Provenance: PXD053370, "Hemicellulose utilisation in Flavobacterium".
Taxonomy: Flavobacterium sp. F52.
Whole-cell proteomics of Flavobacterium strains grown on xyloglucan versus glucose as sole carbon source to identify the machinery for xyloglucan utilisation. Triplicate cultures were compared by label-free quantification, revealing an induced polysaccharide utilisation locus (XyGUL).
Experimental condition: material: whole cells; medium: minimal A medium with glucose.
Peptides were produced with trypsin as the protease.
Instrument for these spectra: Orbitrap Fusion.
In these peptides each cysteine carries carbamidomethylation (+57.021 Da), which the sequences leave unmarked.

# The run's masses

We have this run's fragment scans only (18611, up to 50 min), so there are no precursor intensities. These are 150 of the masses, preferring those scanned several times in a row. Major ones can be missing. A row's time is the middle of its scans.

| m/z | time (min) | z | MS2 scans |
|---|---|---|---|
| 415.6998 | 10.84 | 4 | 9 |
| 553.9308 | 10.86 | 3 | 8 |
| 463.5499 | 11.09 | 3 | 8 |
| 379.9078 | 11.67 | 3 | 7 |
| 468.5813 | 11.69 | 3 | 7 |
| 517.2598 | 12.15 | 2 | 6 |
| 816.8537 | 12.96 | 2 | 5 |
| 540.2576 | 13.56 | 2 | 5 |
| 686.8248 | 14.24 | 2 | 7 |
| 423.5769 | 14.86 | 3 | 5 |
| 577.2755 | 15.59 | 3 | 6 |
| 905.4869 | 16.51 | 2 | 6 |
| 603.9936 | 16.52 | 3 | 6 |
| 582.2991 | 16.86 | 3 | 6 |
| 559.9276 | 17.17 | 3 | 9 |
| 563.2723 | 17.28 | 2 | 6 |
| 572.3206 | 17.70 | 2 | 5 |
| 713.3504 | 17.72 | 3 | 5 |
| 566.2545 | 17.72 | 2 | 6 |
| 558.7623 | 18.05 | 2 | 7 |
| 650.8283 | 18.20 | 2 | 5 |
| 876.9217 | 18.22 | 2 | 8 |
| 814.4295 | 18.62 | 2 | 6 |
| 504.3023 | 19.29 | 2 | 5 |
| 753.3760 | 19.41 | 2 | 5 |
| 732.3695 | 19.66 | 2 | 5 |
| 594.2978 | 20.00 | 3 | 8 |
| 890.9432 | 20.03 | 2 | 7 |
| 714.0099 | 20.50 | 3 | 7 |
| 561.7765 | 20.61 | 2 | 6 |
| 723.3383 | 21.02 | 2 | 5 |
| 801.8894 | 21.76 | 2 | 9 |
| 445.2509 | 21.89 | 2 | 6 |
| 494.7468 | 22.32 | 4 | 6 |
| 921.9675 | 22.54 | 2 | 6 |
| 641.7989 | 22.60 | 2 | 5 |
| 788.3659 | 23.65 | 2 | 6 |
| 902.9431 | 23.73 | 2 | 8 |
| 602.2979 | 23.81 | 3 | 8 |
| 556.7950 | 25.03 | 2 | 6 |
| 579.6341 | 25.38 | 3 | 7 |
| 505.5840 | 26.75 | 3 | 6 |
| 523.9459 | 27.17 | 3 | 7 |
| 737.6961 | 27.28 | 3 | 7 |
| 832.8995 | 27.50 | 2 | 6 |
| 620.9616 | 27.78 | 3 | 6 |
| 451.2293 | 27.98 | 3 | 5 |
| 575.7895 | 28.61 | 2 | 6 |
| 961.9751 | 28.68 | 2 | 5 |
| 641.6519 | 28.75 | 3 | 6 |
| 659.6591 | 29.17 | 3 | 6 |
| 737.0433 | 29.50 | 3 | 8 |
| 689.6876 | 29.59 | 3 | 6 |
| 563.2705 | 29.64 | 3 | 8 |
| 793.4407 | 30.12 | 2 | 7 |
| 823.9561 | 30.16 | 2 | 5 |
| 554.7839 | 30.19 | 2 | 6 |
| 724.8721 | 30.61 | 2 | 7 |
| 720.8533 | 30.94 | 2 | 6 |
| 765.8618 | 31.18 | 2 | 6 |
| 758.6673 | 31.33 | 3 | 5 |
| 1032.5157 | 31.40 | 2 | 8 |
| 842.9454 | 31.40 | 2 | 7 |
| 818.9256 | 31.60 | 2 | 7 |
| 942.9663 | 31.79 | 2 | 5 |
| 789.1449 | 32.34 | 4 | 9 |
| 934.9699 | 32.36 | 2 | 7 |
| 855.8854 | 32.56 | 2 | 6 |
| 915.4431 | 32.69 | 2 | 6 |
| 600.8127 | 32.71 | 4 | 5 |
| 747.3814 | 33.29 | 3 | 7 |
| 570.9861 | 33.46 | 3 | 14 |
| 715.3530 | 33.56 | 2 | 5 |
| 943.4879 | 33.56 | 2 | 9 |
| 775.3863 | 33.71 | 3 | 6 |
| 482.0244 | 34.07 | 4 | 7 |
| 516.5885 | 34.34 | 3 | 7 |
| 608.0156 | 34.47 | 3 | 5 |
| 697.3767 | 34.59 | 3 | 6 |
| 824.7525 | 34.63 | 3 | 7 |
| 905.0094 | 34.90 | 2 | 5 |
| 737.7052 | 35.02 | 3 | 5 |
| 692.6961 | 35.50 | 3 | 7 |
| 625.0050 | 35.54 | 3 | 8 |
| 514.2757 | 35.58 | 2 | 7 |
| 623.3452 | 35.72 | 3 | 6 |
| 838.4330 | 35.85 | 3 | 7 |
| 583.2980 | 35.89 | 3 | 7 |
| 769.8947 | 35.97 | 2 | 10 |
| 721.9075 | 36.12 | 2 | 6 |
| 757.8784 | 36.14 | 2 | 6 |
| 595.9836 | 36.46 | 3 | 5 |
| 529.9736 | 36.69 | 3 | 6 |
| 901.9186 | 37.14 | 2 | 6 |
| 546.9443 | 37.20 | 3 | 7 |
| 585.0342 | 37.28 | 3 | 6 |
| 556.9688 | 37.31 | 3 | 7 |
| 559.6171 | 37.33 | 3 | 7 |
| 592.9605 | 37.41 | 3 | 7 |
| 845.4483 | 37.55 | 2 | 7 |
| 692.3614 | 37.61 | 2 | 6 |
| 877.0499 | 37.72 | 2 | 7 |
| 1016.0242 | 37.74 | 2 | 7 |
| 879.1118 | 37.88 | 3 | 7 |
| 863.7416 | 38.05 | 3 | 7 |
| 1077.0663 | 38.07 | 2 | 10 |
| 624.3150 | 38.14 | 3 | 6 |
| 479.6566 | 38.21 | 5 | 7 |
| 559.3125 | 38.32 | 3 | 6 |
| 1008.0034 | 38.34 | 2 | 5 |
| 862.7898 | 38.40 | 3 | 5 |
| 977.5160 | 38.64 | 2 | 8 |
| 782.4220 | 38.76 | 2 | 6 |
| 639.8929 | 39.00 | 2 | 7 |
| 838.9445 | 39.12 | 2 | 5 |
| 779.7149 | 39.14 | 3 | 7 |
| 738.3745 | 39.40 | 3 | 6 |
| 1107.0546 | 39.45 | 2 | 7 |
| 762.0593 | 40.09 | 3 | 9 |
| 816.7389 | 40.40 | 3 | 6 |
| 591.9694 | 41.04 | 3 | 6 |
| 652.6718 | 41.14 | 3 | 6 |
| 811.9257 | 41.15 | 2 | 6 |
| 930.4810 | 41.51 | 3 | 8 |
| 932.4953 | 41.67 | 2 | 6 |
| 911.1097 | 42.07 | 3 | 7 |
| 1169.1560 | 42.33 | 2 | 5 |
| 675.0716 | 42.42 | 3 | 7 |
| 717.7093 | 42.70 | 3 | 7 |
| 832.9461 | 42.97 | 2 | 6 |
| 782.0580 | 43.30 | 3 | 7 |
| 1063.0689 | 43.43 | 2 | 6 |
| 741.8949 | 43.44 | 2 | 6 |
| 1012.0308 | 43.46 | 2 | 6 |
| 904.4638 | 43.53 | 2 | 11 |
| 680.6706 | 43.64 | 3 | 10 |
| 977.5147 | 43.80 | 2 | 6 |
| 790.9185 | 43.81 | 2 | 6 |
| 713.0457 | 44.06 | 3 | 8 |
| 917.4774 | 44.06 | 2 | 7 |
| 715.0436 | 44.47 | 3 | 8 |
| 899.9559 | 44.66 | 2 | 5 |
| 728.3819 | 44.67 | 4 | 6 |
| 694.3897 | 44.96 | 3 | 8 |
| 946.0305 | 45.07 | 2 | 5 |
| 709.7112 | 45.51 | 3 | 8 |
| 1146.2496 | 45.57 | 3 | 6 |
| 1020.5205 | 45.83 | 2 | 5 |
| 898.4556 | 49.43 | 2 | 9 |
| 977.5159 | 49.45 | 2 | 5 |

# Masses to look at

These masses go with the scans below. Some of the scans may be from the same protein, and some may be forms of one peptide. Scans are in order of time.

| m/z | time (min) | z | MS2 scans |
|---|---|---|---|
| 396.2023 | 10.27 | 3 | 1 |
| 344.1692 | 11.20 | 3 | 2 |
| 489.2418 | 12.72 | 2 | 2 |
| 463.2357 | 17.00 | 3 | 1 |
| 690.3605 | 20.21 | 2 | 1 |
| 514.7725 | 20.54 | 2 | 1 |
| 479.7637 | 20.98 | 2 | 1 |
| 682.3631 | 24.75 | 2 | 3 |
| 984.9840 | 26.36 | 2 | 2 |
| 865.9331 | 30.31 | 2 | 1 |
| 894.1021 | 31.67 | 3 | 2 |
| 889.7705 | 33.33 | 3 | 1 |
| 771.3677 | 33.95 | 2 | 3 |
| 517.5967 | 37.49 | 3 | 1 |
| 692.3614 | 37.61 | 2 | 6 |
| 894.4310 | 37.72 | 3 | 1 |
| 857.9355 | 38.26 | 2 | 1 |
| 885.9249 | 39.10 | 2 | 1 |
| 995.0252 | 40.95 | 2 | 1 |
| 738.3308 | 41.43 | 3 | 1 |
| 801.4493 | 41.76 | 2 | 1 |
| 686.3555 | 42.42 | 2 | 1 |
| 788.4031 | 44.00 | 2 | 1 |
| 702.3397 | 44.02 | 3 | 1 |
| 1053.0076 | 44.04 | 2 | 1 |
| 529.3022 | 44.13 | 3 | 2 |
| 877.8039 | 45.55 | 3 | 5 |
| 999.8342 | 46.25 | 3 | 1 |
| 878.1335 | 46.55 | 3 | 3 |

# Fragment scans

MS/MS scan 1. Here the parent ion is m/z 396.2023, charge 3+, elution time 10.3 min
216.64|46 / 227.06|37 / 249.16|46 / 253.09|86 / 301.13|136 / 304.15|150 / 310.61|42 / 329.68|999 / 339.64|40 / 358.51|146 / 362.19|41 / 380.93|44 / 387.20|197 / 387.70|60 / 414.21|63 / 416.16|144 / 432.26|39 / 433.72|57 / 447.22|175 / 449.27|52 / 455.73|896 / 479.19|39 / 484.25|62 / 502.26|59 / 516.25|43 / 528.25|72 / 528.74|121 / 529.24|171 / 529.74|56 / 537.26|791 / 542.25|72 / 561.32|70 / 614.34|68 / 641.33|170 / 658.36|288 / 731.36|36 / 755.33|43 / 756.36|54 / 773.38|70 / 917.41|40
Identified fragments: 329.68 = y(5)²⁺ | 455.73 = y(7)²⁺ | 537.26 = y(8)²⁺ | 658.36 = y(5) | 387.20 = y(6)²⁺ | 447.22 = y(7)-NH3²⁺ | 529.24 = b(4) | 641.33 = y(5)-NH3 | 304.15 = y(7)³⁺ | 358.51 = y(8)³⁺ | 416.16 = int(YHD) | 301.13 = int(YH) | 528.74 = y(8)-NH3²⁺ | 253.09 = int(HD) | 528.25 = y(8)-H2O²⁺ | 561.32 = y(4) | 773.38 = y(6) | 414.21 = b(3) | 484.25 = int(PETR) | 756.36 = y(6)-NH3 | 249.16 = a(2) | 216.64 = y(3)²⁺ | 755.33 = b(6) | 432.26 = y(3) | 479.19 = int(HDPE)
Assignment: IYHDPETRR, secure
Protein: DUF2723 domain-containing protein (SAMN02927916_0297, A0ABY0L557, Flavobacterium anhuiense)

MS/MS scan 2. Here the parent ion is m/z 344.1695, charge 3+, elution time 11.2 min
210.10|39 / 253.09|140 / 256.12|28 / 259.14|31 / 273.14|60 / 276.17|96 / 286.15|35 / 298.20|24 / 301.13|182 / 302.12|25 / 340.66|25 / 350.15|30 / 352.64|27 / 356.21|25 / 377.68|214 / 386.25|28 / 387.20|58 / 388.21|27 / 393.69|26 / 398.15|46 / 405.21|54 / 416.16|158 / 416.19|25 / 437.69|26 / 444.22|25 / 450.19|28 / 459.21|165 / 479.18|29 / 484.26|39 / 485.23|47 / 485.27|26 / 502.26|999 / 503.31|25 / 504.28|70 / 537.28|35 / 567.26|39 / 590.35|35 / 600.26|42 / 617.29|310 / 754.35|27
Against scan 1, this peptide measures about 156.10 Da lighter. Moved by the same mass, divided by the ion's charge: that scan's y(3) to 276.17 (y(2) here), y(5) to 502.26 (y(4) here), y(6) to 617.29 (y(5) here), y(7)²⁺ to 377.68 (y(6)²⁺ here), y(8)²⁺ to 459.21 (y(7)²⁺ here).
Identified fragments: 502.26 = y(4) | 617.29 = y(5) | 377.68 = y(6)²⁺ | 459.21 = y(7)²⁺ | 416.16 = int(YHD) | 253.09 = int(HD) | 276.17 = y(2) | 387.20 = y(3)-H2O | 405.21 = y(3) | 485.23 = y(4)-NH3 | 600.26 = y(5)-NH3 | 259.14 = y(2)-NH3 | 256.12 = b(4)-H2O²⁺ | 754.35 = y(6)
Assignment: IYHDPETR, secure
Protein: DUF2723 domain-containing protein (SAMN02927916_0297, A0ABY0L557, Flavobacterium anhuiense)

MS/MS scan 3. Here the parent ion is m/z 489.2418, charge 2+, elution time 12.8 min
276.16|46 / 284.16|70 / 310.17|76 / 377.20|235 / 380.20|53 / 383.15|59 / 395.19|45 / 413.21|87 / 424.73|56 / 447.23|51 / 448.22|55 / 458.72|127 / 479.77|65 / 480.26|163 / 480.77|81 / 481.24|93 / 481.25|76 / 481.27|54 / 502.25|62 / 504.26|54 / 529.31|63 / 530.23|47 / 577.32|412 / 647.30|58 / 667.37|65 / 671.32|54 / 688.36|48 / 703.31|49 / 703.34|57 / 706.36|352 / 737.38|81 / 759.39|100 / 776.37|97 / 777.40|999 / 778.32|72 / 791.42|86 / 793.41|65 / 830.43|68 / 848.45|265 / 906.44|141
Identified fragments: 777.40 = y(7) | 577.32 = y(5) | 706.36 = y(6) | 377.20 = y(3) | 906.44 = y(8) | 759.39 = y(7)-H2O | 383.15 = b(4)-H2O | 380.20 = y(7)-H2O²⁺ | 688.36 = y(6)-H2O | 276.16 = y(2)
Assignment: AEAESLTEK, secure
Protein: Histone H1-like protein Hc1 (BB050_03243, A0A1G5JY70, Flavobacterium anhuiense)

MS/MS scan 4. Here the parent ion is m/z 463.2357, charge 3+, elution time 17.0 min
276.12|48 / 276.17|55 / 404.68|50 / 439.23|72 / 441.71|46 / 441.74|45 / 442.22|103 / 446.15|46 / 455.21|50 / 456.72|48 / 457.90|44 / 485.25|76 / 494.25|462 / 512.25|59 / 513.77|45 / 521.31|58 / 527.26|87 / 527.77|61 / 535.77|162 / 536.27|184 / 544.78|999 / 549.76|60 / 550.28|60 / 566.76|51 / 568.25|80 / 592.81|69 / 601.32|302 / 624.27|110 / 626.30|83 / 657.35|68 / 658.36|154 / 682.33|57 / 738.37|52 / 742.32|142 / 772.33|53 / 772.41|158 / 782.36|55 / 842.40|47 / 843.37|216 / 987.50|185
Identified fragments: 544.78 = y(10)²⁺ | 494.25 = y(9)²⁺ | 601.32 = y(11)²⁺ | 987.50 = y(9) | 536.27 = y(10)-NH3²⁺ | 535.77 = y(10)-H2O²⁺ | 772.41 = y(7) | 658.36 = y(6) | 442.22 = y(8)-NH3²⁺ | 485.25 = y(9)-H2O²⁺ | 592.81 = y(11)-NH3²⁺ | 521.31 = y(5)
Assignment: GEITSQNHGFAVK, secure
Protein: Carbamoyl phosphate synthase small chain (carA, A0AAC9CZY5, Flavobacterium anhuiense)

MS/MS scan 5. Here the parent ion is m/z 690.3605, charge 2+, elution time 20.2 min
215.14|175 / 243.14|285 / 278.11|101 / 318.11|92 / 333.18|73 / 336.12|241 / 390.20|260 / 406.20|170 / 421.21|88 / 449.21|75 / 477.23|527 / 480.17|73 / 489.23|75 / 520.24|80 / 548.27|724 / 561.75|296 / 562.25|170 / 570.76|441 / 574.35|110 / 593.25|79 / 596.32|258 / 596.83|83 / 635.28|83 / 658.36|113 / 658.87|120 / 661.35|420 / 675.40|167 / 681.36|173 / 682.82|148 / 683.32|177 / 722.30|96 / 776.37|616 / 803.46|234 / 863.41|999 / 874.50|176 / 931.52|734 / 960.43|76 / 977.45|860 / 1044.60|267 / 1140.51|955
Identified fragments: 931.52 = y(9) | 1044.60 = y(10) | 596.32 = y(11)²⁺ | 336.12 = b(3) | 803.46 = y(7) | 874.50 = y(8) | 681.36 = precursor-H2O²⁺ | 675.40 = y(6) | 658.87 = precursor-CH4SO²⁺ isotope | 658.36 = precursor-CH4SO²⁺ | 574.35 = y(5) | 318.11 = b(3)-H2O | 421.21 = a(4) | 449.21 = b(4)
Assignment: STM[+15.9949]IGAQTSIVQK, uncertain / STM[+15.9949]IGAQTSLVQK, uncertain
The I/L forms fit the peaks equally well.
Protein: Acetaldehyde dehydrogenase 2 (acoD, A0AAC9D3D5, Flavobacterium anhuiense)

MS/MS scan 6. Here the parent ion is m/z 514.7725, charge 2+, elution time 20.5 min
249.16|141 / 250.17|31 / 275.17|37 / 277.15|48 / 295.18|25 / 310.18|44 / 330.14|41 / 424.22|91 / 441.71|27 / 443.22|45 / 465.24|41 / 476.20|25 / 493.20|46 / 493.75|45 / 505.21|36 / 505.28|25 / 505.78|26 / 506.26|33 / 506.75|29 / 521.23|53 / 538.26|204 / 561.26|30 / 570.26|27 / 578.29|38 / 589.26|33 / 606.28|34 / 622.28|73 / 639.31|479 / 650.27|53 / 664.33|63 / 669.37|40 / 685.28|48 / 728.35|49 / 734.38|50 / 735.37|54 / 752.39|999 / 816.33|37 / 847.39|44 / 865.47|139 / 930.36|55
Identified fragments: 752.39 = y(6) | 639.31 = y(5) | 538.26 = y(4) | 249.16 = a(2) | 865.47 = y(7) | 424.22 = y(3) | 622.28 = y(5)-NH3 | 521.23 = y(4)-NH3 | 734.38 = y(6)-H2O | 277.15 = b(2) | 493.20 = int(TNNY) | 443.22 = int(ITNN) | 310.18 = y(2) | 330.14 = int(TNN) | 506.26 = precursor-NH3²⁺
Assignment: YIITNNYK, secure
Protein: DUF2723 domain-containing protein (SAMN02927916_0297, A0ABY0L557, Flavobacterium anhuiense)
Apparently also in the isolation window: VNMDMYEK (2+, m/z 515.22): 570.26 = y(4) | 685.28 = y(5) | 816.33 = y(6) | 930.36 = y(7)

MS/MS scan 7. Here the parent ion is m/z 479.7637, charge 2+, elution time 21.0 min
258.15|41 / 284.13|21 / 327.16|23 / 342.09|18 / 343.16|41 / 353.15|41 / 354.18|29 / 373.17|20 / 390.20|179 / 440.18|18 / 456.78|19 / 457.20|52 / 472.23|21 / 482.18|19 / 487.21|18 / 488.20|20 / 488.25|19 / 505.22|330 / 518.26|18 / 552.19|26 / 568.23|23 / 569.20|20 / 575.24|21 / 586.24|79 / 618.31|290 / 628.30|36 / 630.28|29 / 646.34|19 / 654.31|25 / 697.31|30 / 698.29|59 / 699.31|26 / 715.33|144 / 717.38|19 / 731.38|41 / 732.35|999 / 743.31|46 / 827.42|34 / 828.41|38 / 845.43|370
Identified fragments: 732.35 = y(6) | 845.43 = y(7) | 618.31 = y(5) | 715.33 = y(6)-NH3 | 457.20 = int(INDN) | 343.16 = int(IND) | 258.15 = y(2)-H2O | 828.41 = y(7)-NH3 | 827.42 = y(7)-H2O
Assignment: IINDNIEK, probable

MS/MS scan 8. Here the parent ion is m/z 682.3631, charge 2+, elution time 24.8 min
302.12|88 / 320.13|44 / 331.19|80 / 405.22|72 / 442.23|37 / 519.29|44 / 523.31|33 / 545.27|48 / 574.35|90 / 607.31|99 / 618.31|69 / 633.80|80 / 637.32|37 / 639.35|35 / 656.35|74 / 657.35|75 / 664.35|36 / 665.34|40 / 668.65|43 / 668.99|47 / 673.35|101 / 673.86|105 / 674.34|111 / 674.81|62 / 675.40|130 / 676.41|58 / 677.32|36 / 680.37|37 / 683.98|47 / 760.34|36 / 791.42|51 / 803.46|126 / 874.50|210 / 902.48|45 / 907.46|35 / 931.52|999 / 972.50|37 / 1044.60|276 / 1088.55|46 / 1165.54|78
Identified fragments: 931.52 = y(9) | 1044.60 = y(10) | 874.50 = y(8) | 675.40 = y(6) | 803.46 = y(7) | 673.86 = precursor-NH3²⁺ | 673.35 = precursor-H2O²⁺ | 574.35 = y(5) | 302.12 = b(3)-H2O
Assignment: STMIGAQTSIVQK, uncertain / STMIGAQTSLVQK, uncertain
The I/L forms fit the peaks equally well.
Protein: Acetaldehyde dehydrogenase 2 (acoD, A0AAC9D3D5, Flavobacterium anhuiense)

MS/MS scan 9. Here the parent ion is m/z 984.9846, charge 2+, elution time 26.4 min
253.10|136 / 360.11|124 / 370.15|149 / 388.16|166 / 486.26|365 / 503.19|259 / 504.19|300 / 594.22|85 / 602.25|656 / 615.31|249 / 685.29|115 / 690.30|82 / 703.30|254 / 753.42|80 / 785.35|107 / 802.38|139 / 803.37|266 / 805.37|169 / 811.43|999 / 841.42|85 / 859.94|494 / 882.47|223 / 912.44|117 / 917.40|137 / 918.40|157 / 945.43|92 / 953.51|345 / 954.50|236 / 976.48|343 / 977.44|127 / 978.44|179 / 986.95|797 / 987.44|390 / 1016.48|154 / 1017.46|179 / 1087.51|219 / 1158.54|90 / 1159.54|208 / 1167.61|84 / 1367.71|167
Identified fragments: 811.43 = y(8) | 602.25 = b(5) | 859.94 = y(17)²⁺ | 486.26 = y(5) | 953.51 = y(10) | 976.48 = precursor-NH3²⁺ | 503.19 = b(4) | 703.30 = b(6) | 615.31 = y(6) | 882.47 = y(9) | 1087.51 = b(10) | 1367.71 = y(14) | 388.16 = b(3) | 918.40 = b(8) isotope | 1016.48 = b(9) | 370.15 = b(3)-H2O | 802.38 = b(7) | 917.40 = b(8) | 685.29 = b(6)-H2O | 1158.54 = b(11) | 1167.61 = y(12)
Assignment: SYHDVTVDVAAPVEGPANK, secure
Protein: Polysulfide reductase NrfD (NU08_3810, A0A444VV44, Flavobacterium anhuiense)

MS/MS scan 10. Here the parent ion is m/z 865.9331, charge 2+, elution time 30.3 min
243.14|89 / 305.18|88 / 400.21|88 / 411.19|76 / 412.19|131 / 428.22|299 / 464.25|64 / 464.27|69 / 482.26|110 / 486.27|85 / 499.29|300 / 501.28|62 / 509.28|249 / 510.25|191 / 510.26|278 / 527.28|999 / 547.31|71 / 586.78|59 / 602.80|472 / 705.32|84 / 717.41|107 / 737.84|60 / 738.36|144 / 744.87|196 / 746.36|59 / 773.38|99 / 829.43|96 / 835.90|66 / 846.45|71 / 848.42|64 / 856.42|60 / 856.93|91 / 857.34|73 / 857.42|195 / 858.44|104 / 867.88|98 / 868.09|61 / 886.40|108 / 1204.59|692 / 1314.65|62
Identified fragments: 527.28 = b(5) | 1204.59 = y(11) | 602.80 = y(11)²⁺ | 499.29 = a(5) | 428.22 = b(4) | 509.28 = b(5)-H2O | 744.87 = y(14)²⁺ | 857.42 = precursor-NH3²⁺ | 510.25 = b(5)-NH3 | 717.41 = y(7) | 829.43 = y(8)-NH3 | 856.93 = precursor-H2O²⁺ | 305.18 = y(3) | 411.19 = b(4)-NH3 | 547.31 = y(5) | 846.45 = y(8)
Assignment: ELANVPNM[+15.9949]EGLELASK, probable
Protein: a variant or close relative of Carbamoyl phosphate synthase small chain (carA, A0AAC9CZY5, Flavobacterium anhuiense)

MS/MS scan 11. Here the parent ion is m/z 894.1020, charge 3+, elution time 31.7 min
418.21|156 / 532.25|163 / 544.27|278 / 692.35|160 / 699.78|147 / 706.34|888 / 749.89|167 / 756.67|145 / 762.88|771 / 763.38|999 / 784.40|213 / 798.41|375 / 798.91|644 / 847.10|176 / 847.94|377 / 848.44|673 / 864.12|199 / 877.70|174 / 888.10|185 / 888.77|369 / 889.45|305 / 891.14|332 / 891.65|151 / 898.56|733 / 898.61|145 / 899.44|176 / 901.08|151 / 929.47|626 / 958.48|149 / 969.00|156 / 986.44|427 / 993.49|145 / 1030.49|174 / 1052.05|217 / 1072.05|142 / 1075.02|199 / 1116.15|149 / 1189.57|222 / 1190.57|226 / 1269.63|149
Identified fragments: 763.38 = b(13)²⁺ isotope | 706.34 = b(12)²⁺ | 762.88 = b(13)²⁺ | 848.44 = b(15)²⁺ isotope | 798.91 = b(14)²⁺ isotope | 929.47 = b(16)²⁺ | 986.44 = y(8) | 847.94 = b(15)²⁺ | 798.41 = b(14)²⁺ | 1189.57 = b(21)²⁺ | 1075.02 = b(19)²⁺ | 888.10 = precursor-H2O³⁺ | 532.25 = y(4) | 418.21 = y(3) | 1269.63 = y(11) | 993.49 = b(18)²⁺
Assignment: ICEAFRPVTAEHIAVYGAYNDQR, probable

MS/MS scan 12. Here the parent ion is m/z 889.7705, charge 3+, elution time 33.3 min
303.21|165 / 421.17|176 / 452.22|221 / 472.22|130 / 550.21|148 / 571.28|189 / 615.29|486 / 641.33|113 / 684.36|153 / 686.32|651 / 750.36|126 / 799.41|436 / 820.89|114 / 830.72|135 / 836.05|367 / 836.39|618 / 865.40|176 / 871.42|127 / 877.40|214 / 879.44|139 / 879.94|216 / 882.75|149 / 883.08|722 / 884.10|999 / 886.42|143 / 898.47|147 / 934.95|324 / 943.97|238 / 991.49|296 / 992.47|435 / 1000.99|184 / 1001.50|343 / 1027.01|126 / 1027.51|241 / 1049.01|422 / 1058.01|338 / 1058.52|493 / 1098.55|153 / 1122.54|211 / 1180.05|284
Identified fragments: 884.10 = precursor-NH3³⁺ | 686.32 = y(5) | 615.29 = y(4) | 799.41 = y(6) | 992.47 = y(17)²⁺ | 1049.01 = y(18)²⁺ | 934.95 = b(18)²⁺ | 991.49 = b(19)²⁺ | 1027.51 = y(8) | 452.22 = y(3) | 571.28 = b(6) | 684.36 = b(7) | 1098.55 = y(19)²⁺ | 898.47 = y(7) | 472.22 = b(5) | 1027.01 = b(20)²⁺ | 820.89 = b(16)²⁺
Assignment: ANANTVINENKPSDATEVLAYYNR, probable
Protein: DUF2723 domain-containing protein (SAMN02927916_0297, A0ABY0L557, Flavobacterium anhuiense)

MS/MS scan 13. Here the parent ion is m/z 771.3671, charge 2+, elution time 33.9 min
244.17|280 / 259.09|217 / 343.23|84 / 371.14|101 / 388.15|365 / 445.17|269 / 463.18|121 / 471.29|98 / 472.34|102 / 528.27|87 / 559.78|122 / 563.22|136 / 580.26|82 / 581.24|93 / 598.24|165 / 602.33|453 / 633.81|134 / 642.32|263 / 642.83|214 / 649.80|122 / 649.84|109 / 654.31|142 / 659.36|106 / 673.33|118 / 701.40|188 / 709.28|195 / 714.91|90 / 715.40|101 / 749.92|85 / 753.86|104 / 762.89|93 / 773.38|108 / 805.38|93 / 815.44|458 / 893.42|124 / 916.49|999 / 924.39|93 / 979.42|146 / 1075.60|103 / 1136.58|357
Identified fragments: 916.49 = y(8) | 815.44 = y(7) | 602.33 = y(5) | 388.15 = b(3)-H2O | 1136.58 = y(10) | 244.17 = y(2) | 445.17 = b(4)-H2O | 642.32 = y(11)²⁺ | 259.09 = b(2) | 709.28 = b(6)-H2O | 701.40 = y(6) | 633.81 = y(11)-NH3²⁺ | 559.78 = y(10)-H2O²⁺ | 463.18 = b(4) | 471.29 = y(4) | 343.23 = y(3)
Assignment: EEFGYTNVMQVPK, secure
Protein: Large ribosomal subunit protein uL5 (rplE, A0A1G5J8I3, Flavobacterium anhuiense)

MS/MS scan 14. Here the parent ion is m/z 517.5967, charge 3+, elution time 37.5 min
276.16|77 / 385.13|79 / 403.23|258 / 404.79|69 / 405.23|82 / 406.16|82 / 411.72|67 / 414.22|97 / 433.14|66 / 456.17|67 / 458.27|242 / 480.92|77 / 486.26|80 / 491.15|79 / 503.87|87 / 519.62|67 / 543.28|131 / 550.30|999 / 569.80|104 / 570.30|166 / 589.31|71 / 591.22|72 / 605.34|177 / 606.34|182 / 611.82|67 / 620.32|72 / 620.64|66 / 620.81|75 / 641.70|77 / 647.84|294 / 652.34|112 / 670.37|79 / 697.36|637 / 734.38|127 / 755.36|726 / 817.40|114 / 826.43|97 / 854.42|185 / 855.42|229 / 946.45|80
Identified fragments: 550.30 = y(4) | 755.36 = b(7) | 697.36 = y(5) | 403.23 = y(3) | 854.42 = b(8) | 543.28 = b(5) | 826.43 = a(8) | 486.26 = b(4) | 385.13 = int(DGPD)
Assignment: KIEDGPDVFFIDR, secure
Protein: 3-isopropylmalate dehydratase large subunit (leuC, A0AAC9CYC9, Flavobacterium anhuiense)

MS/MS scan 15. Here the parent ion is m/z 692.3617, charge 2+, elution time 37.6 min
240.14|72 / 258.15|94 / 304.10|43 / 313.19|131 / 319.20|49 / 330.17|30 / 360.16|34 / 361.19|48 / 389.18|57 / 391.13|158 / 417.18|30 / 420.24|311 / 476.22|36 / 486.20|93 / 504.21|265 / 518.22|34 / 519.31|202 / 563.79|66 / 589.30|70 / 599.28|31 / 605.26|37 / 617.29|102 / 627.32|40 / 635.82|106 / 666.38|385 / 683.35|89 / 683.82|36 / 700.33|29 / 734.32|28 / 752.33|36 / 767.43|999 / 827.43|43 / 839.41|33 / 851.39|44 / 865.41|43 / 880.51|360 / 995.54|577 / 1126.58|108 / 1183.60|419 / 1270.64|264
Identified fragments: 767.43 = y(7) | 995.54 = y(9) | 1183.60 = y(11) | 666.38 = y(6) | 880.51 = y(8) | 420.24 = y(4) | 504.21 = b(5) | 1270.64 = y(12) | 519.31 = y(5) | 391.13 = int(SGMD) | 1126.58 = y(10) | 635.82 = y(12)²⁺ | 617.29 = b(6) | 258.15 = b(3) | 486.20 = b(5)-H2O | 683.35 = precursor-H2O²⁺ | 240.14 = b(3)-H2O | 589.30 = a(6) | 563.79 = y(10)²⁺ | 389.18 = b(4) | 319.20 = y(3) | 361.19 = a(4) | 304.10 = int(GMD) | 865.41 = b(8) | 476.22 = a(5) | 360.16 = int(MDI) | 599.28 = b(6)-H2O | 330.17 = int(DIT) | 417.18 = int(GMDI) | 700.33 = b(7)-H2O
Assignment: ISGMDITFVTTAK, secure
Protein: Large ribosomal subunit protein uL5 (rplE, A0A1G5J8I3, Flavobacterium anhuiense)

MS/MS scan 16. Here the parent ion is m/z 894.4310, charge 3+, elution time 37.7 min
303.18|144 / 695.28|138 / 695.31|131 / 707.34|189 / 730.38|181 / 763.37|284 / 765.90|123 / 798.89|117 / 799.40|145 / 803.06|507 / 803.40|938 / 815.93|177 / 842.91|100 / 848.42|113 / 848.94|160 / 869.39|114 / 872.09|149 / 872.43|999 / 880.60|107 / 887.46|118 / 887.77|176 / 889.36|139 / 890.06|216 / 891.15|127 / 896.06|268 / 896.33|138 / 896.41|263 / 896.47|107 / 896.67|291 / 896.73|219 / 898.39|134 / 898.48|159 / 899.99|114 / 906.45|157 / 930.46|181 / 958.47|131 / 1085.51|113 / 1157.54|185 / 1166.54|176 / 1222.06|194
Identified fragments: no ion series assigned
Assignment: no confident match

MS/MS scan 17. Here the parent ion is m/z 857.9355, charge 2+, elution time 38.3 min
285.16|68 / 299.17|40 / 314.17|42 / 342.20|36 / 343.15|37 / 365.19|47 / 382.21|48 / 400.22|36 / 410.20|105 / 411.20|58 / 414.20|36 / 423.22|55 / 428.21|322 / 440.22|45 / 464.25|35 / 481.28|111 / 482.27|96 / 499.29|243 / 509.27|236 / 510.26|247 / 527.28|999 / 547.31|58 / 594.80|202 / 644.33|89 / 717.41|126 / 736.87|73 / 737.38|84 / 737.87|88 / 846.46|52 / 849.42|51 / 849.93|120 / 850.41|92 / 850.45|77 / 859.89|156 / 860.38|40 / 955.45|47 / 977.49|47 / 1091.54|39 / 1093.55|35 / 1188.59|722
Compared with scan 10, this peptide measures about 16.00 Da lighter. Recurring here: that scan's b(4), b(5), y(5), y(7) and y(8). Moved by the same mass, divided by the ion's charge: that scan's y(11) to 1188.59, y(11)²⁺ to 594.80, y(14)²⁺ to 736.87.
Identified fragments: 527.28 = b(5) | 1188.59 = y(11) | 428.21 = b(4) | 510.26 = b(5)-NH3 | 499.29 = a(5) | 509.27 = b(5)-H2O | 594.80 = y(11)²⁺ | 717.41 = y(7) | 410.20 = b(4)-H2O | 644.33 = y(12)²⁺ | 737.38 = y(14)²⁺ isotope | 736.87 = y(14)²⁺ | 285.16 = int(ANV) | 547.31 = y(5) | 846.46 = y(8) | 849.42 = precursor-NH3²⁺ | 382.21 = int(ANVP) | 977.49 = y(9) | 314.17 = b(3) | 299.17 = int(LAN) | 1091.54 = y(10) | 400.22 = a(4)
Assignment: ELANVPNMEGLELASK, secure
Protein: a variant or close relative of Carbamoyl phosphate synthase small chain (carA, A0AAC9CZY5, Flavobacterium anhuiense)

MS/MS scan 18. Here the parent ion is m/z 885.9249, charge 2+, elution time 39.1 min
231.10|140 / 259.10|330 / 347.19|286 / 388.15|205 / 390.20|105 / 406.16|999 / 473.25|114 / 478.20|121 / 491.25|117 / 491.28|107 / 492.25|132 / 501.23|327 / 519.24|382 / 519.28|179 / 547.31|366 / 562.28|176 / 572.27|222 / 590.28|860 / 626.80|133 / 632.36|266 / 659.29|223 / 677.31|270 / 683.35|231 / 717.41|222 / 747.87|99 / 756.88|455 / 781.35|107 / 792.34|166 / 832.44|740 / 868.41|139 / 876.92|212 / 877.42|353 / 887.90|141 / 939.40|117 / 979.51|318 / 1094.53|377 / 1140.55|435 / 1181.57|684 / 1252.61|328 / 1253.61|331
Identified fragments: 406.16 = b(3) | 590.28 = b(5) | 832.44 = y(8) | 1181.57 = y(11) | 756.88 = y(14)²⁺ | 519.24 = b(4) | 1094.53 = y(10) | 547.31 = y(5) | 877.42 = precursor-NH3²⁺ | 1253.61 = y(12) isotope | 259.10 = b(2) | 1252.61 = y(12) | 501.23 = b(4)-H2O | 979.51 = y(9) | 347.19 = y(3) | 677.31 = b(6) | 683.35 = y(13)²⁺ | 659.29 = b(6)-H2O | 572.27 = b(5)-H2O | 717.41 = y(7) | 876.92 = precursor-H2O²⁺ | 388.15 = b(3)-H2O | 562.28 = a(5) | 792.34 = b(7) | 231.10 = a(2) | 626.80 = y(12)²⁺ | 939.40 = b(8) | 390.20 = int(EFL) | 747.87 = y(14)-H2O²⁺
Assignment: EEFLASDFN[+0.9840]GITVAEK, secure

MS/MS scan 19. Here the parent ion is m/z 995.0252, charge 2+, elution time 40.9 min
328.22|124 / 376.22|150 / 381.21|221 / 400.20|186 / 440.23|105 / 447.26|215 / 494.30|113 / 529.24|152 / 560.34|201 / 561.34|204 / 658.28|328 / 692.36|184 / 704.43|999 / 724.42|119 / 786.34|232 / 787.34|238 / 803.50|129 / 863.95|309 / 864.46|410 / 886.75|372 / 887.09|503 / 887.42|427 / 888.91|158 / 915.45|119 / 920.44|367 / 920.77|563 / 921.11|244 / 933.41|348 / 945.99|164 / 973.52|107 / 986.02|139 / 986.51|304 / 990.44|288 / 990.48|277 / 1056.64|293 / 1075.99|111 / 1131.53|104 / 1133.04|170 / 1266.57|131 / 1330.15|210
Identified fragments: 704.43 = y(6) | 864.46 = y(15)²⁺ isotope | 933.41 = b(7) | 658.28 = b(5) | 863.95 = y(15)²⁺ | 986.51 = precursor-NH3²⁺ | 1056.64 = y(10) | 990.44 = b(8) | 786.34 = b(6) | 381.21 = y(3) | 400.20 = b(3) | 529.24 = b(4) | 986.02 = precursor-H2O²⁺ | 803.50 = y(7) | 494.30 = y(4)
Assignment: VYHEEQFGPVVPIISFK, secure

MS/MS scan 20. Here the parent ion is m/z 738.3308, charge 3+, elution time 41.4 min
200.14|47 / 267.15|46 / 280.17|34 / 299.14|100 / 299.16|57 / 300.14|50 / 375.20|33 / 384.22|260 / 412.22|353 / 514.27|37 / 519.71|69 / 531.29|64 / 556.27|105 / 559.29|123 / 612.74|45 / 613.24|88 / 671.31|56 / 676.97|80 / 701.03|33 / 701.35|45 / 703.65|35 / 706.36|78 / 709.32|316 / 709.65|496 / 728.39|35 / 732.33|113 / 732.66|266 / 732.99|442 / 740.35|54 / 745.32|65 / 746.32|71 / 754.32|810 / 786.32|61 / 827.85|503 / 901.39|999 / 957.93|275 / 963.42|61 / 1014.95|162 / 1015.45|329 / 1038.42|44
Identified fragments: 901.39 = y(15)²⁺ | 754.32 = y(13)²⁺ | 827.85 = y(14)²⁺ | 709.65 = y(18)³⁺ isotope | 732.99 = precursor-NH3³⁺ isotope | 412.22 = b(4) | 1015.45 = y(17)²⁺ isotope | 709.32 = y(18)³⁺ | 957.93 = y(16)²⁺ | 732.66 = precursor-NH3³⁺ | 384.22 = a(4) | 1014.95 = y(17)²⁺ | 559.29 = b(5) | 732.33 = precursor-H2O³⁺ | 556.27 = y(4) | 299.14 = b(3) | 676.97 = y(17)³⁺ | 706.36 = b(6) | 519.71 = y(8)²⁺ | 745.32 = y(13)-H2O²⁺ | 531.29 = a(5) | 786.32 = y(6) | 671.31 = y(5) | 612.74 = y(10)²⁺ | 1038.42 = y(8) | 375.20 = int(NIF)
Assignment: SPNIFFPSVADHDDDFFDK, secure
Protein: Acetaldehyde dehydrogenase 2 (acoD, A0AAC9D3D5, Flavobacterium anhuiense)

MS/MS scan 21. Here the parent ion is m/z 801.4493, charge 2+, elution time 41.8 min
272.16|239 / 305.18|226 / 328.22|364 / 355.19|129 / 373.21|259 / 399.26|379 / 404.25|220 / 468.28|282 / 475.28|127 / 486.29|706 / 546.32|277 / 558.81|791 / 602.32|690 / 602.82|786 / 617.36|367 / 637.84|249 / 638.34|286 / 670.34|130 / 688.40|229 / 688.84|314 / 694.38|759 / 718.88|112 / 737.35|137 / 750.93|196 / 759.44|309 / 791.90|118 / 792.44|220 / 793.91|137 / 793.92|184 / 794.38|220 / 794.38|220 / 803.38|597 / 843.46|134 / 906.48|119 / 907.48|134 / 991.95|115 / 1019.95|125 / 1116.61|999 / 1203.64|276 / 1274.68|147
Identified fragments: 1116.61 = y(12) | 558.81 = y(12)²⁺ | 602.82 = y(13)²⁺ isotope | 694.38 = y(15)²⁺ | 486.29 = b(5) | 602.32 = y(13)²⁺ | 399.26 = b(4) | 617.36 = y(7) | 328.22 = b(3) | 759.44 = y(9) | 638.34 = y(14)²⁺ isotope | 468.28 = b(5)-H2O | 546.32 = y(6) | 1203.64 = y(13) | 637.84 = y(14)²⁺ | 272.16 = int(LAS) | 688.40 = y(8) | 305.18 = y(3) | 404.25 = y(4) | 792.44 = precursor-H2O²⁺ | 750.93 = y(16)²⁺ | 1274.68 = y(14) | 843.46 = b(8) | 907.48 = y(10) isotope | 475.28 = y(5) | 906.48 = y(10)
Assignment: TLLASPIM[+15.9949]AAAAAVTGK, secure
Protein: 3-isopropylmalate dehydratase large subunit (leuC, A0AAC9CYC9, Flavobacterium anhuiense)

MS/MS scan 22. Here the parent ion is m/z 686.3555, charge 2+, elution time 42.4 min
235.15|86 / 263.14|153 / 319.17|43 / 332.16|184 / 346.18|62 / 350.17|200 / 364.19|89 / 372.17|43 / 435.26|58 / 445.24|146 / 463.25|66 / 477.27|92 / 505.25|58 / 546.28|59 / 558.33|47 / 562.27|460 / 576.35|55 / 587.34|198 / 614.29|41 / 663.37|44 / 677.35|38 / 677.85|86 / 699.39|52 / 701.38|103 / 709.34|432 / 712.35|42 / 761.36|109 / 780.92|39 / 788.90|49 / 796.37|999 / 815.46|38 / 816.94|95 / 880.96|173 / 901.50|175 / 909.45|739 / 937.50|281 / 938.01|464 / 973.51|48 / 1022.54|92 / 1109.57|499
Identified fragments: 796.37 = y(7) | 909.45 = y(8) | 1109.57 = y(10) | 562.27 = y(5) | 709.34 = y(6) | 350.17 = b(3) | 332.16 = b(3)-H2O | 263.14 = b(2) | 445.24 = b(4)-H2O | 1022.54 = y(9) | 477.27 = int(YSIL) | 364.19 = int(YSI) | 235.15 = a(2) | 463.25 = b(4) | 346.18 = int(YSI-H2O) | 546.28 = y(10)-H2O²⁺ | 435.26 = a(4) | 505.25 = y(4) | 558.33 = b(5)-H2O | 663.37 = b(6) | 319.17 = y(3) | 677.35 = precursor-H2O²⁺
Assignment: VYSILSFGWSGR, secure
Protein: Polysulfide reductase NrfD (NU08_3810, A0A444VV44, Flavobacterium anhuiense)

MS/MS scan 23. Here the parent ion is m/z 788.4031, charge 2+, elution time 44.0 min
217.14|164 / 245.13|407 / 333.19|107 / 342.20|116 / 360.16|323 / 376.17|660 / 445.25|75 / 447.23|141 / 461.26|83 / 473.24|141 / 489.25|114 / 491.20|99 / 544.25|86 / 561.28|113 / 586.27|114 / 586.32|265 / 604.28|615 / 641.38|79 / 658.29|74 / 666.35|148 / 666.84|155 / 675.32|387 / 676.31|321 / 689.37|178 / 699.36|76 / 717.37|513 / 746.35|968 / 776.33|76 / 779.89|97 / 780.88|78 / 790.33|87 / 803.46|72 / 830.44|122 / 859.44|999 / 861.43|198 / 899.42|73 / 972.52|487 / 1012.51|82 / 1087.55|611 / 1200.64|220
Identified fragments: 859.44 = y(7) | 746.35 = y(6) | 376.17 = b(3) | 604.28 = b(5) | 1087.55 = y(9) | 717.37 = b(6) | 972.52 = y(8) | 245.13 = b(2) | 675.32 = y(5) | 360.16 = int(MLD) | 1200.64 = y(10) | 689.37 = a(6) | 666.35 = y(11)²⁺ | 447.23 = y(3) | 473.24 = int(MLDI) | 830.44 = b(7) | 342.20 = int(LDI) | 489.25 = b(4) | 586.27 = b(5)-H2O | 561.28 = y(4) | 333.19 = y(2) | 491.20 = int(MMLD) | 779.89 = precursor-NH3²⁺ | 544.25 = y(4)-NH3 | 461.26 = a(4) | 658.29 = y(5)-NH3
Assignment: LMMLDILANNNWK, secure
Protein: DUF2723 domain-containing protein (SAMN02927916_0297, A0ABY0L557, Flavobacterium anhuiense)

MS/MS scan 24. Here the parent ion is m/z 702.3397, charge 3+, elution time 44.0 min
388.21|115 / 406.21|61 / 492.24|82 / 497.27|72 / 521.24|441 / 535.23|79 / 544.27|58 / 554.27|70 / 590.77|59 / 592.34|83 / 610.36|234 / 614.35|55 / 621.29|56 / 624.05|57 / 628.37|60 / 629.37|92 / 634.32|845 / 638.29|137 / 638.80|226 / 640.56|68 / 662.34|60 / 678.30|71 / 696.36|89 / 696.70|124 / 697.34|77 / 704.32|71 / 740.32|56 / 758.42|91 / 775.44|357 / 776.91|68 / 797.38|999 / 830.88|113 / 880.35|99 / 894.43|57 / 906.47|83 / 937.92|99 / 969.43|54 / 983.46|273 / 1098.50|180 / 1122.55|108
Identified fragments: 797.38 = y(6) | 634.32 = y(5) | 521.24 = y(4) | 775.44 = b(7) | 983.46 = y(7) | 610.36 = b(6)-H2O | 1098.50 = y(8) | 830.88 = y(13)-NH3²⁺ | 1122.55 = b(10) | 937.92 = y(15)-H2O²⁺ | 758.42 = b(7)-NH3 | 906.47 = b(8) | 492.24 = y(7)²⁺ | 497.27 = b(5)-H2O | 406.21 = y(3) | 628.37 = b(6)
Assignment: IVNTSLFMTDWYIDQMK, secure
Protein: DUF2723 domain-containing protein (SAMN02927916_0297, A0ABY0L557, Flavobacterium anhuiense)

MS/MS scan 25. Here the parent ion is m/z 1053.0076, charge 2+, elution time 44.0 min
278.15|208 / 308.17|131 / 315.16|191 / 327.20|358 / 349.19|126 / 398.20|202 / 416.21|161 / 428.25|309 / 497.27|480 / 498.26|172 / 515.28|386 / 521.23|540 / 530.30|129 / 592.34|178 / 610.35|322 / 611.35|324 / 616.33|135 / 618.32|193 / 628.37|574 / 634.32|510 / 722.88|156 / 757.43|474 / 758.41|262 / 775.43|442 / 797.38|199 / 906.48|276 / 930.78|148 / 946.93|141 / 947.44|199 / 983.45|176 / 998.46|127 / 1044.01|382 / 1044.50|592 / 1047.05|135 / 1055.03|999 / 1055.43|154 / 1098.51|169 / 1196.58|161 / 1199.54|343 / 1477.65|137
The same neutral mass as scan 24, in a different charge state and at about the same time. Recurring here: that scan's b(6), b(7), b(8), y(4), y(5), y(6), y(7) and y(8).
Identified fragments: 1044.50 = precursor-NH3²⁺ | 628.37 = b(6) | 521.23 = y(4) | 634.32 = y(5) | 497.27 = b(5)-H2O | 757.43 = b(7)-H2O | 775.43 = b(7) | 515.28 = b(5) | 1044.01 = precursor-H2O²⁺ | 327.20 = b(3) | 1199.54 = y(9) | 610.35 = b(6)-H2O | 428.25 = b(4) | 906.48 = b(8) | 758.41 = b(7)-NH3 | 278.15 = y(2) | 797.38 = y(6) | 947.44 = y(15)²⁺ isotope | 983.45 = y(7) | 498.26 = b(5)-NH3 | 1098.51 = y(8) | 416.21 = int(NTSL) | 946.93 = y(15)²⁺ | 1477.65 = y(11)
Assignment: IVNTSLFMTDWYIDQMK, secure
Protein: DUF2723 domain-containing protein (SAMN02927916_0297, A0ABY0L557, Flavobacterium anhuiense)

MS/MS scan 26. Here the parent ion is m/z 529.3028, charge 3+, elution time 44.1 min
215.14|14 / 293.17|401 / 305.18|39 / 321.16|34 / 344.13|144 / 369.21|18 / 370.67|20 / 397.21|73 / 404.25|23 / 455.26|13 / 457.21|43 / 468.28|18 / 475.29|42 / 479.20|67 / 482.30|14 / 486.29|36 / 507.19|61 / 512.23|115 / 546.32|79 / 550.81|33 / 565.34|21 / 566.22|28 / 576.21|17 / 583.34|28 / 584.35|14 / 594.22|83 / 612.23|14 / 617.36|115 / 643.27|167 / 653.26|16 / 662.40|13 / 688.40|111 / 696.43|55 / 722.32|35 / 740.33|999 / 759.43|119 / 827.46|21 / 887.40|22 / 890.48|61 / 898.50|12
Against scan 21, the neutral mass is about 16.00 Da lighter. Shared peaks include scan 21's b(5), y(3), y(4), y(5), y(6), y(7), y(8) and y(9). Moved by the same mass, divided by the ion's charge: that scan's b(8) to 827.46, y(10) to 890.48, y(12)²⁺ to 550.81.
Identified fragments: 759.43 = y(9) | 617.36 = y(7) | 688.40 = y(8) | 546.32 = y(6) | 890.48 = y(10) | 696.43 = b(7) | 475.29 = y(5) | 305.18 = y(3) | 486.29 = b(5) | 550.81 = y(12)²⁺ | 583.34 = b(6) | 404.25 = y(4) | 827.46 = b(8) | 565.34 = b(6)-H2O | 468.28 = b(5)-H2O | 369.21 = int(LASP) | 898.50 = b(9)
Assignment: TLLASPIMAAAAAVTGK, secure
Protein: 3-isopropylmalate dehydratase large subunit (leuC, A0AAC9CYC9, Flavobacterium anhuiense)

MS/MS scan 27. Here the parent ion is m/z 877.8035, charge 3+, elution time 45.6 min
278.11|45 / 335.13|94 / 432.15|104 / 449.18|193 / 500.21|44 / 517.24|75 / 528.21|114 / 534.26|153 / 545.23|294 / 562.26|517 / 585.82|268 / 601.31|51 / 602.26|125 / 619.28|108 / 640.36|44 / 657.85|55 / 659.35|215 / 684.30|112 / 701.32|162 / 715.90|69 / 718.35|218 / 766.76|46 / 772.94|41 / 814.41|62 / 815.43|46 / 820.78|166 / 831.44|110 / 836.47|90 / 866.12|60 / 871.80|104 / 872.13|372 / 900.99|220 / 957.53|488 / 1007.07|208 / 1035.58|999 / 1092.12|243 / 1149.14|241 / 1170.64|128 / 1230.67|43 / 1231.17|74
Identified fragments: 1035.58 = y(18)²⁺ | 562.26 = b(5) | 957.53 = y(16)²⁺ | 872.13 = precursor-NH3³⁺ | 545.23 = b(5)-NH3 | 585.82 = y(10)²⁺ | 1092.12 = y(19)²⁺ | 1149.14 = y(20)²⁺ | 900.99 = y(15)²⁺ | 718.35 = b(7) | 659.35 = y(11)²⁺ | 1007.07 = y(17)²⁺ | 449.18 = b(4) | 820.78 = y(21)³⁺ | 701.32 = b(7)-NH3 | 534.26 = a(5) | 1170.64 = y(10) | 602.26 = b(6)-NH3 | 831.44 = b(8) | 619.28 = b(6) | 871.80 = precursor-H2O³⁺ | 432.15 = b(4)-NH3 | 335.13 = b(3) | 836.47 = y(14)²⁺ | 1231.17 = y(21)²⁺ isotope | 715.90 = y(12)²⁺ | 814.41 = b(8)-NH3 | 278.11 = int(NY) | 1230.67 = y(21)²⁺
Assignment: GNYNLGVLEQIIFPEIDIDKVNK, secure
Protein: Large ribosomal subunit protein uL5 (rplE, A0A1G5J8I3, Flavobacterium anhuiense)

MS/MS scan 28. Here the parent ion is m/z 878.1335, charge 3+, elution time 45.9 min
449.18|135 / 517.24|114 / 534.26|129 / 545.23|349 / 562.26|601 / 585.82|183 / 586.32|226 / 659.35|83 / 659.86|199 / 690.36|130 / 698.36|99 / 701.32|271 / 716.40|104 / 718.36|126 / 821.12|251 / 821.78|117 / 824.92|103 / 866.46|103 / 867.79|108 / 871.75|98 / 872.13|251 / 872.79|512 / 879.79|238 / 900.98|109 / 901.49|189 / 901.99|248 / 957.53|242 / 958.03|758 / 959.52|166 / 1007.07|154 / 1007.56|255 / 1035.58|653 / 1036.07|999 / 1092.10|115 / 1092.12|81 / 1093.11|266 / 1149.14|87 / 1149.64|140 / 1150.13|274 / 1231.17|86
Against scan 27, this peptide measures about 0.99 Da heavier. Recurring here: that scan's b(4), b(5) and b(7). Shifted by that mass, divided by the ion's charge: scan 27's y(10)²⁺ to 586.32, y(11)²⁺ to 659.86, y(12)²⁺ to 716.40, y(15)²⁺ to 901.49, y(16)²⁺ to 958.03.
Identified fragments: 1036.07 = y(18)²⁺ | 958.03 = y(16)²⁺ | 562.26 = b(5) | 545.23 = b(5)-NH3 | 1150.13 = y(20)²⁺ isotope | 701.32 = b(7)-NH3 | 1007.56 = y(17)²⁺ | 821.12 = y(21)³⁺ | 872.13 = precursor-H2O³⁺ | 901.99 = y(15)²⁺ isotope | 586.32 = y(10)²⁺ | 659.86 = y(11)²⁺ | 901.49 = y(15)²⁺ | 1149.64 = y(20)²⁺ | 449.18 = b(4) | 690.36 = a(7) | 718.36 = b(7) | 716.40 = y(12)²⁺ | 1231.17 = y(21)²⁺
Assignment: GNYNLGVLEQIIFPEIDIDKVN[+0.9840]K, favoured
Protein: Large ribosomal subunit protein uL5 (rplE, A0A1G5J8I3, Flavobacterium anhuiense), if the peptide is right

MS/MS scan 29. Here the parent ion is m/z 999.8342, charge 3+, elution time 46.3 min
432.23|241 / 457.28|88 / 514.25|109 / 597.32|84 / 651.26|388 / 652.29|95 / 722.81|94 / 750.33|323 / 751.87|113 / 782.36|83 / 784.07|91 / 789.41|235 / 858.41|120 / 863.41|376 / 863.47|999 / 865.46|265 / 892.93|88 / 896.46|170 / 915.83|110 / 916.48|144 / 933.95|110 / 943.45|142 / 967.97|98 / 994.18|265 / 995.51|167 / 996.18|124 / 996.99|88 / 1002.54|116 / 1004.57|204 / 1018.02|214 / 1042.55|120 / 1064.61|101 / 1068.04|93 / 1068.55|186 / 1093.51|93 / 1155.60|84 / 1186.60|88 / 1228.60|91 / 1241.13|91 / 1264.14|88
Identified fragments: 863.47 = y(7) | 651.26 = b(6) | 863.41 = b(8) | 750.33 = b(7) | 432.23 = y(7)²⁺ | 1068.55 = y(20)²⁺ isotope | 896.46 = y(17)²⁺ | 1068.04 = y(20)²⁺ | 1093.51 = b(10)
Assignment: SGDYDIVITEIGGTVGDIESLPYIESVR, uncertain
Protein: CTP synthase (pyrG, A0A444VUG9, Flavobacterium anhuiense), if the peptide is right

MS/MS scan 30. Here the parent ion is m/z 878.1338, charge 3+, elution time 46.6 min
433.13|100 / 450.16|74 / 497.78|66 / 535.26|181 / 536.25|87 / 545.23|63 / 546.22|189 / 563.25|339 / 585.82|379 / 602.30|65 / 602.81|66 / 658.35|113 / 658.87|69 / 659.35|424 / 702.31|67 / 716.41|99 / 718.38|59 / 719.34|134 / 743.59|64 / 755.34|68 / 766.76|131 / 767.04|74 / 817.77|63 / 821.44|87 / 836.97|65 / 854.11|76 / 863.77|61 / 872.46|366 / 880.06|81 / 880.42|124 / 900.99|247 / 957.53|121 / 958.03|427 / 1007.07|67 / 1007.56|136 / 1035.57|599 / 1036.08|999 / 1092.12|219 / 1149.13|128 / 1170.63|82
Relative to scan 27, the neutral mass is about 0.99 Da heavier. The peaks in common include that scan's y(10)²⁺, y(11)²⁺, y(15)²⁺, y(16)²⁺, y(17)²⁺, y(18)²⁺, y(19)²⁺ and y(20)²⁺. Moved by the same mass: scan 27's b(4) to 450.16, b(5) to 563.25, b(7) to 719.34.
Identified fragments: 1036.08 = y(18)²⁺ isotope | 1035.57 = y(18)²⁺ | 659.35 = y(11)²⁺ | 585.82 = y(10)²⁺ | 872.46 = precursor-NH3³⁺ | 563.25 = b(5) | 900.99 = y(15)²⁺ | 1092.12 = y(19)²⁺ | 546.22 = b(5)-NH3 | 719.34 = b(7) | 1149.13 = y(20)²⁺ | 957.53 = y(16)²⁺ | 433.13 = b(4)-NH3 | 1170.63 = y(10) | 450.16 = b(4) | 702.31 = b(7)-NH3 | 1007.07 = y(17)²⁺ | 545.23 = b(5)-H2O
Assignment: GN[+0.9840]YNLGVLEQIIFPEIDIDKVNK, probable
Protein: Large ribosomal subunit protein uL5 (rplE, A0A1G5J8I3, Flavobacterium anhuiense)

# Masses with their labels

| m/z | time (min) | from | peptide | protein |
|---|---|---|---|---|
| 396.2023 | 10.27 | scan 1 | IYHDPETRR | DUF2723 domain-containing protein (A0ABY0L557) |
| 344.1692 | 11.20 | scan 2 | IYHDPETR | DUF2723 domain-containing protein (A0ABY0L557) |
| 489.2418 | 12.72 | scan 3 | AEAESLTEK | Histone H1-like protein Hc1 (A0A1G5JY70) |
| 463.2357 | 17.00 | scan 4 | GEITSQNHGFAVK | carA |
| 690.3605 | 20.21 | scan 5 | STM[+15.9949]IGAQTSIVQK (I or L uncertain) | acoD |
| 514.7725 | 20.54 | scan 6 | YIITNNYK | DUF2723 domain-containing protein (A0ABY0L557) |
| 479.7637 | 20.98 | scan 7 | IINDNIEK | - |
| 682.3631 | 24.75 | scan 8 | STMIGAQTSIVQK (I or L uncertain) | acoD |
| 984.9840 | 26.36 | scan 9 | SYHDVTVDVAAPVEGPANK | Polysulfide reductase NrfD (A0A444VV44) |
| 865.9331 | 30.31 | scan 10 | ELANVPNM[+15.9949]EGLELASK | a variant or close relative of carA |
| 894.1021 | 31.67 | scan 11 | ICEAFRPVTAEHIAVYGAYNDQR | - |
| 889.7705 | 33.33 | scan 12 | ANANTVINENKPSDATEVLAYYNR | DUF2723 domain-containing protein (A0ABY0L557) |
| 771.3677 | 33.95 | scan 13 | EEFGYTNVMQVPK | rplE |
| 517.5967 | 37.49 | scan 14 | KIEDGPDVFFIDR | leuC |
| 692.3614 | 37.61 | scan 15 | ISGMDITFVTTAK | rplE |
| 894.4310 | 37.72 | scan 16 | unknown | - |
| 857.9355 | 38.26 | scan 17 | ELANVPNMEGLELASK | a variant or close relative of carA |
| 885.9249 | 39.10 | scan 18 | EEFLASDFN[+0.9840]GITVAEK | - |
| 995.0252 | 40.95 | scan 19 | VYHEEQFGPVVPIISFK | - |
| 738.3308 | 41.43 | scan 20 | SPNIFFPSVADHDDDFFDK | acoD |
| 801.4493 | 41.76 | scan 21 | TLLASPIM[+15.9949]AAAAAVTGK | leuC |
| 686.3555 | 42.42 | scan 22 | VYSILSFGWSGR | Polysulfide reductase NrfD (A0A444VV44) |
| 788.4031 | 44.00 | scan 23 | LMMLDILANNNWK | DUF2723 domain-containing protein (A0ABY0L557) |
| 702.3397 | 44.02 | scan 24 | IVNTSLFMTDWYIDQMK | DUF2723 domain-containing protein (A0ABY0L557) |
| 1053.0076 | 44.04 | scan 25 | IVNTSLFMTDWYIDQMK | DUF2723 domain-containing protein (A0ABY0L557) |
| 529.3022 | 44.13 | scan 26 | TLLASPIMAAAAAVTGK | leuC |
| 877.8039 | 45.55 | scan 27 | GNYNLGVLEQIIFPEIDIDKVNK | rplE |
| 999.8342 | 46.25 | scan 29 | SGDYDIVITEIGGTVGDIESLPYIESVR (uncertain) | pyrG, if the peptide is right |
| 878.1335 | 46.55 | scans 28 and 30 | GN[+0.9840]YNLGVLEQIIFPEIDIDKVNK | rplE |

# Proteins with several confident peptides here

- Scans 1, 2, 6, 12, 23, 24 and 25: 6 peptides of DUF2723 domain-containing protein (SAMN02927916_0297, A0ABY0L557, Flavobacterium anhuiense). These scans cover residues 314-337, 380-387, 735-751, 860-872 and 943-951 of its 1092 residues.
- Scans 4, 10 and 17: 2 peptides of Carbamoyl phosphate synthase small chain (carA, A0AAC9CZY5, Flavobacterium anhuiense) or of its close relatives.
- Scans 5, 8 and 20: 2 peptides of Acetaldehyde dehydrogenase 2 (acoD, A0AAC9D3D5, Flavobacterium anhuiense). These scans cover residues 285-303 and 355-367 of its 524 residues.
- Scans 9 and 22: 2 peptides of Polysulfide reductase NrfD (NU08_3810, A0A444VV44, Flavobacterium anhuiense). These scans cover residues 19-37 and 202-213 of its 467 residues.
- Scans 13, 15, 27 and 30: 3 peptides of Large ribosomal subunit protein uL5 (rplE, A0A1G5J8I3, Flavobacterium anhuiense). These scans cover residues 21-33 and 129-164 of its 183 residues. Scan 28 may belong here too.
- Scans 14, 21 and 26: 2 peptides of 3-isopropylmalate dehydratase large subunit (leuC, A0AAC9CYC9, Flavobacterium anhuiense). These scans cover residues 17-29 and 440-456 of its 464 residues.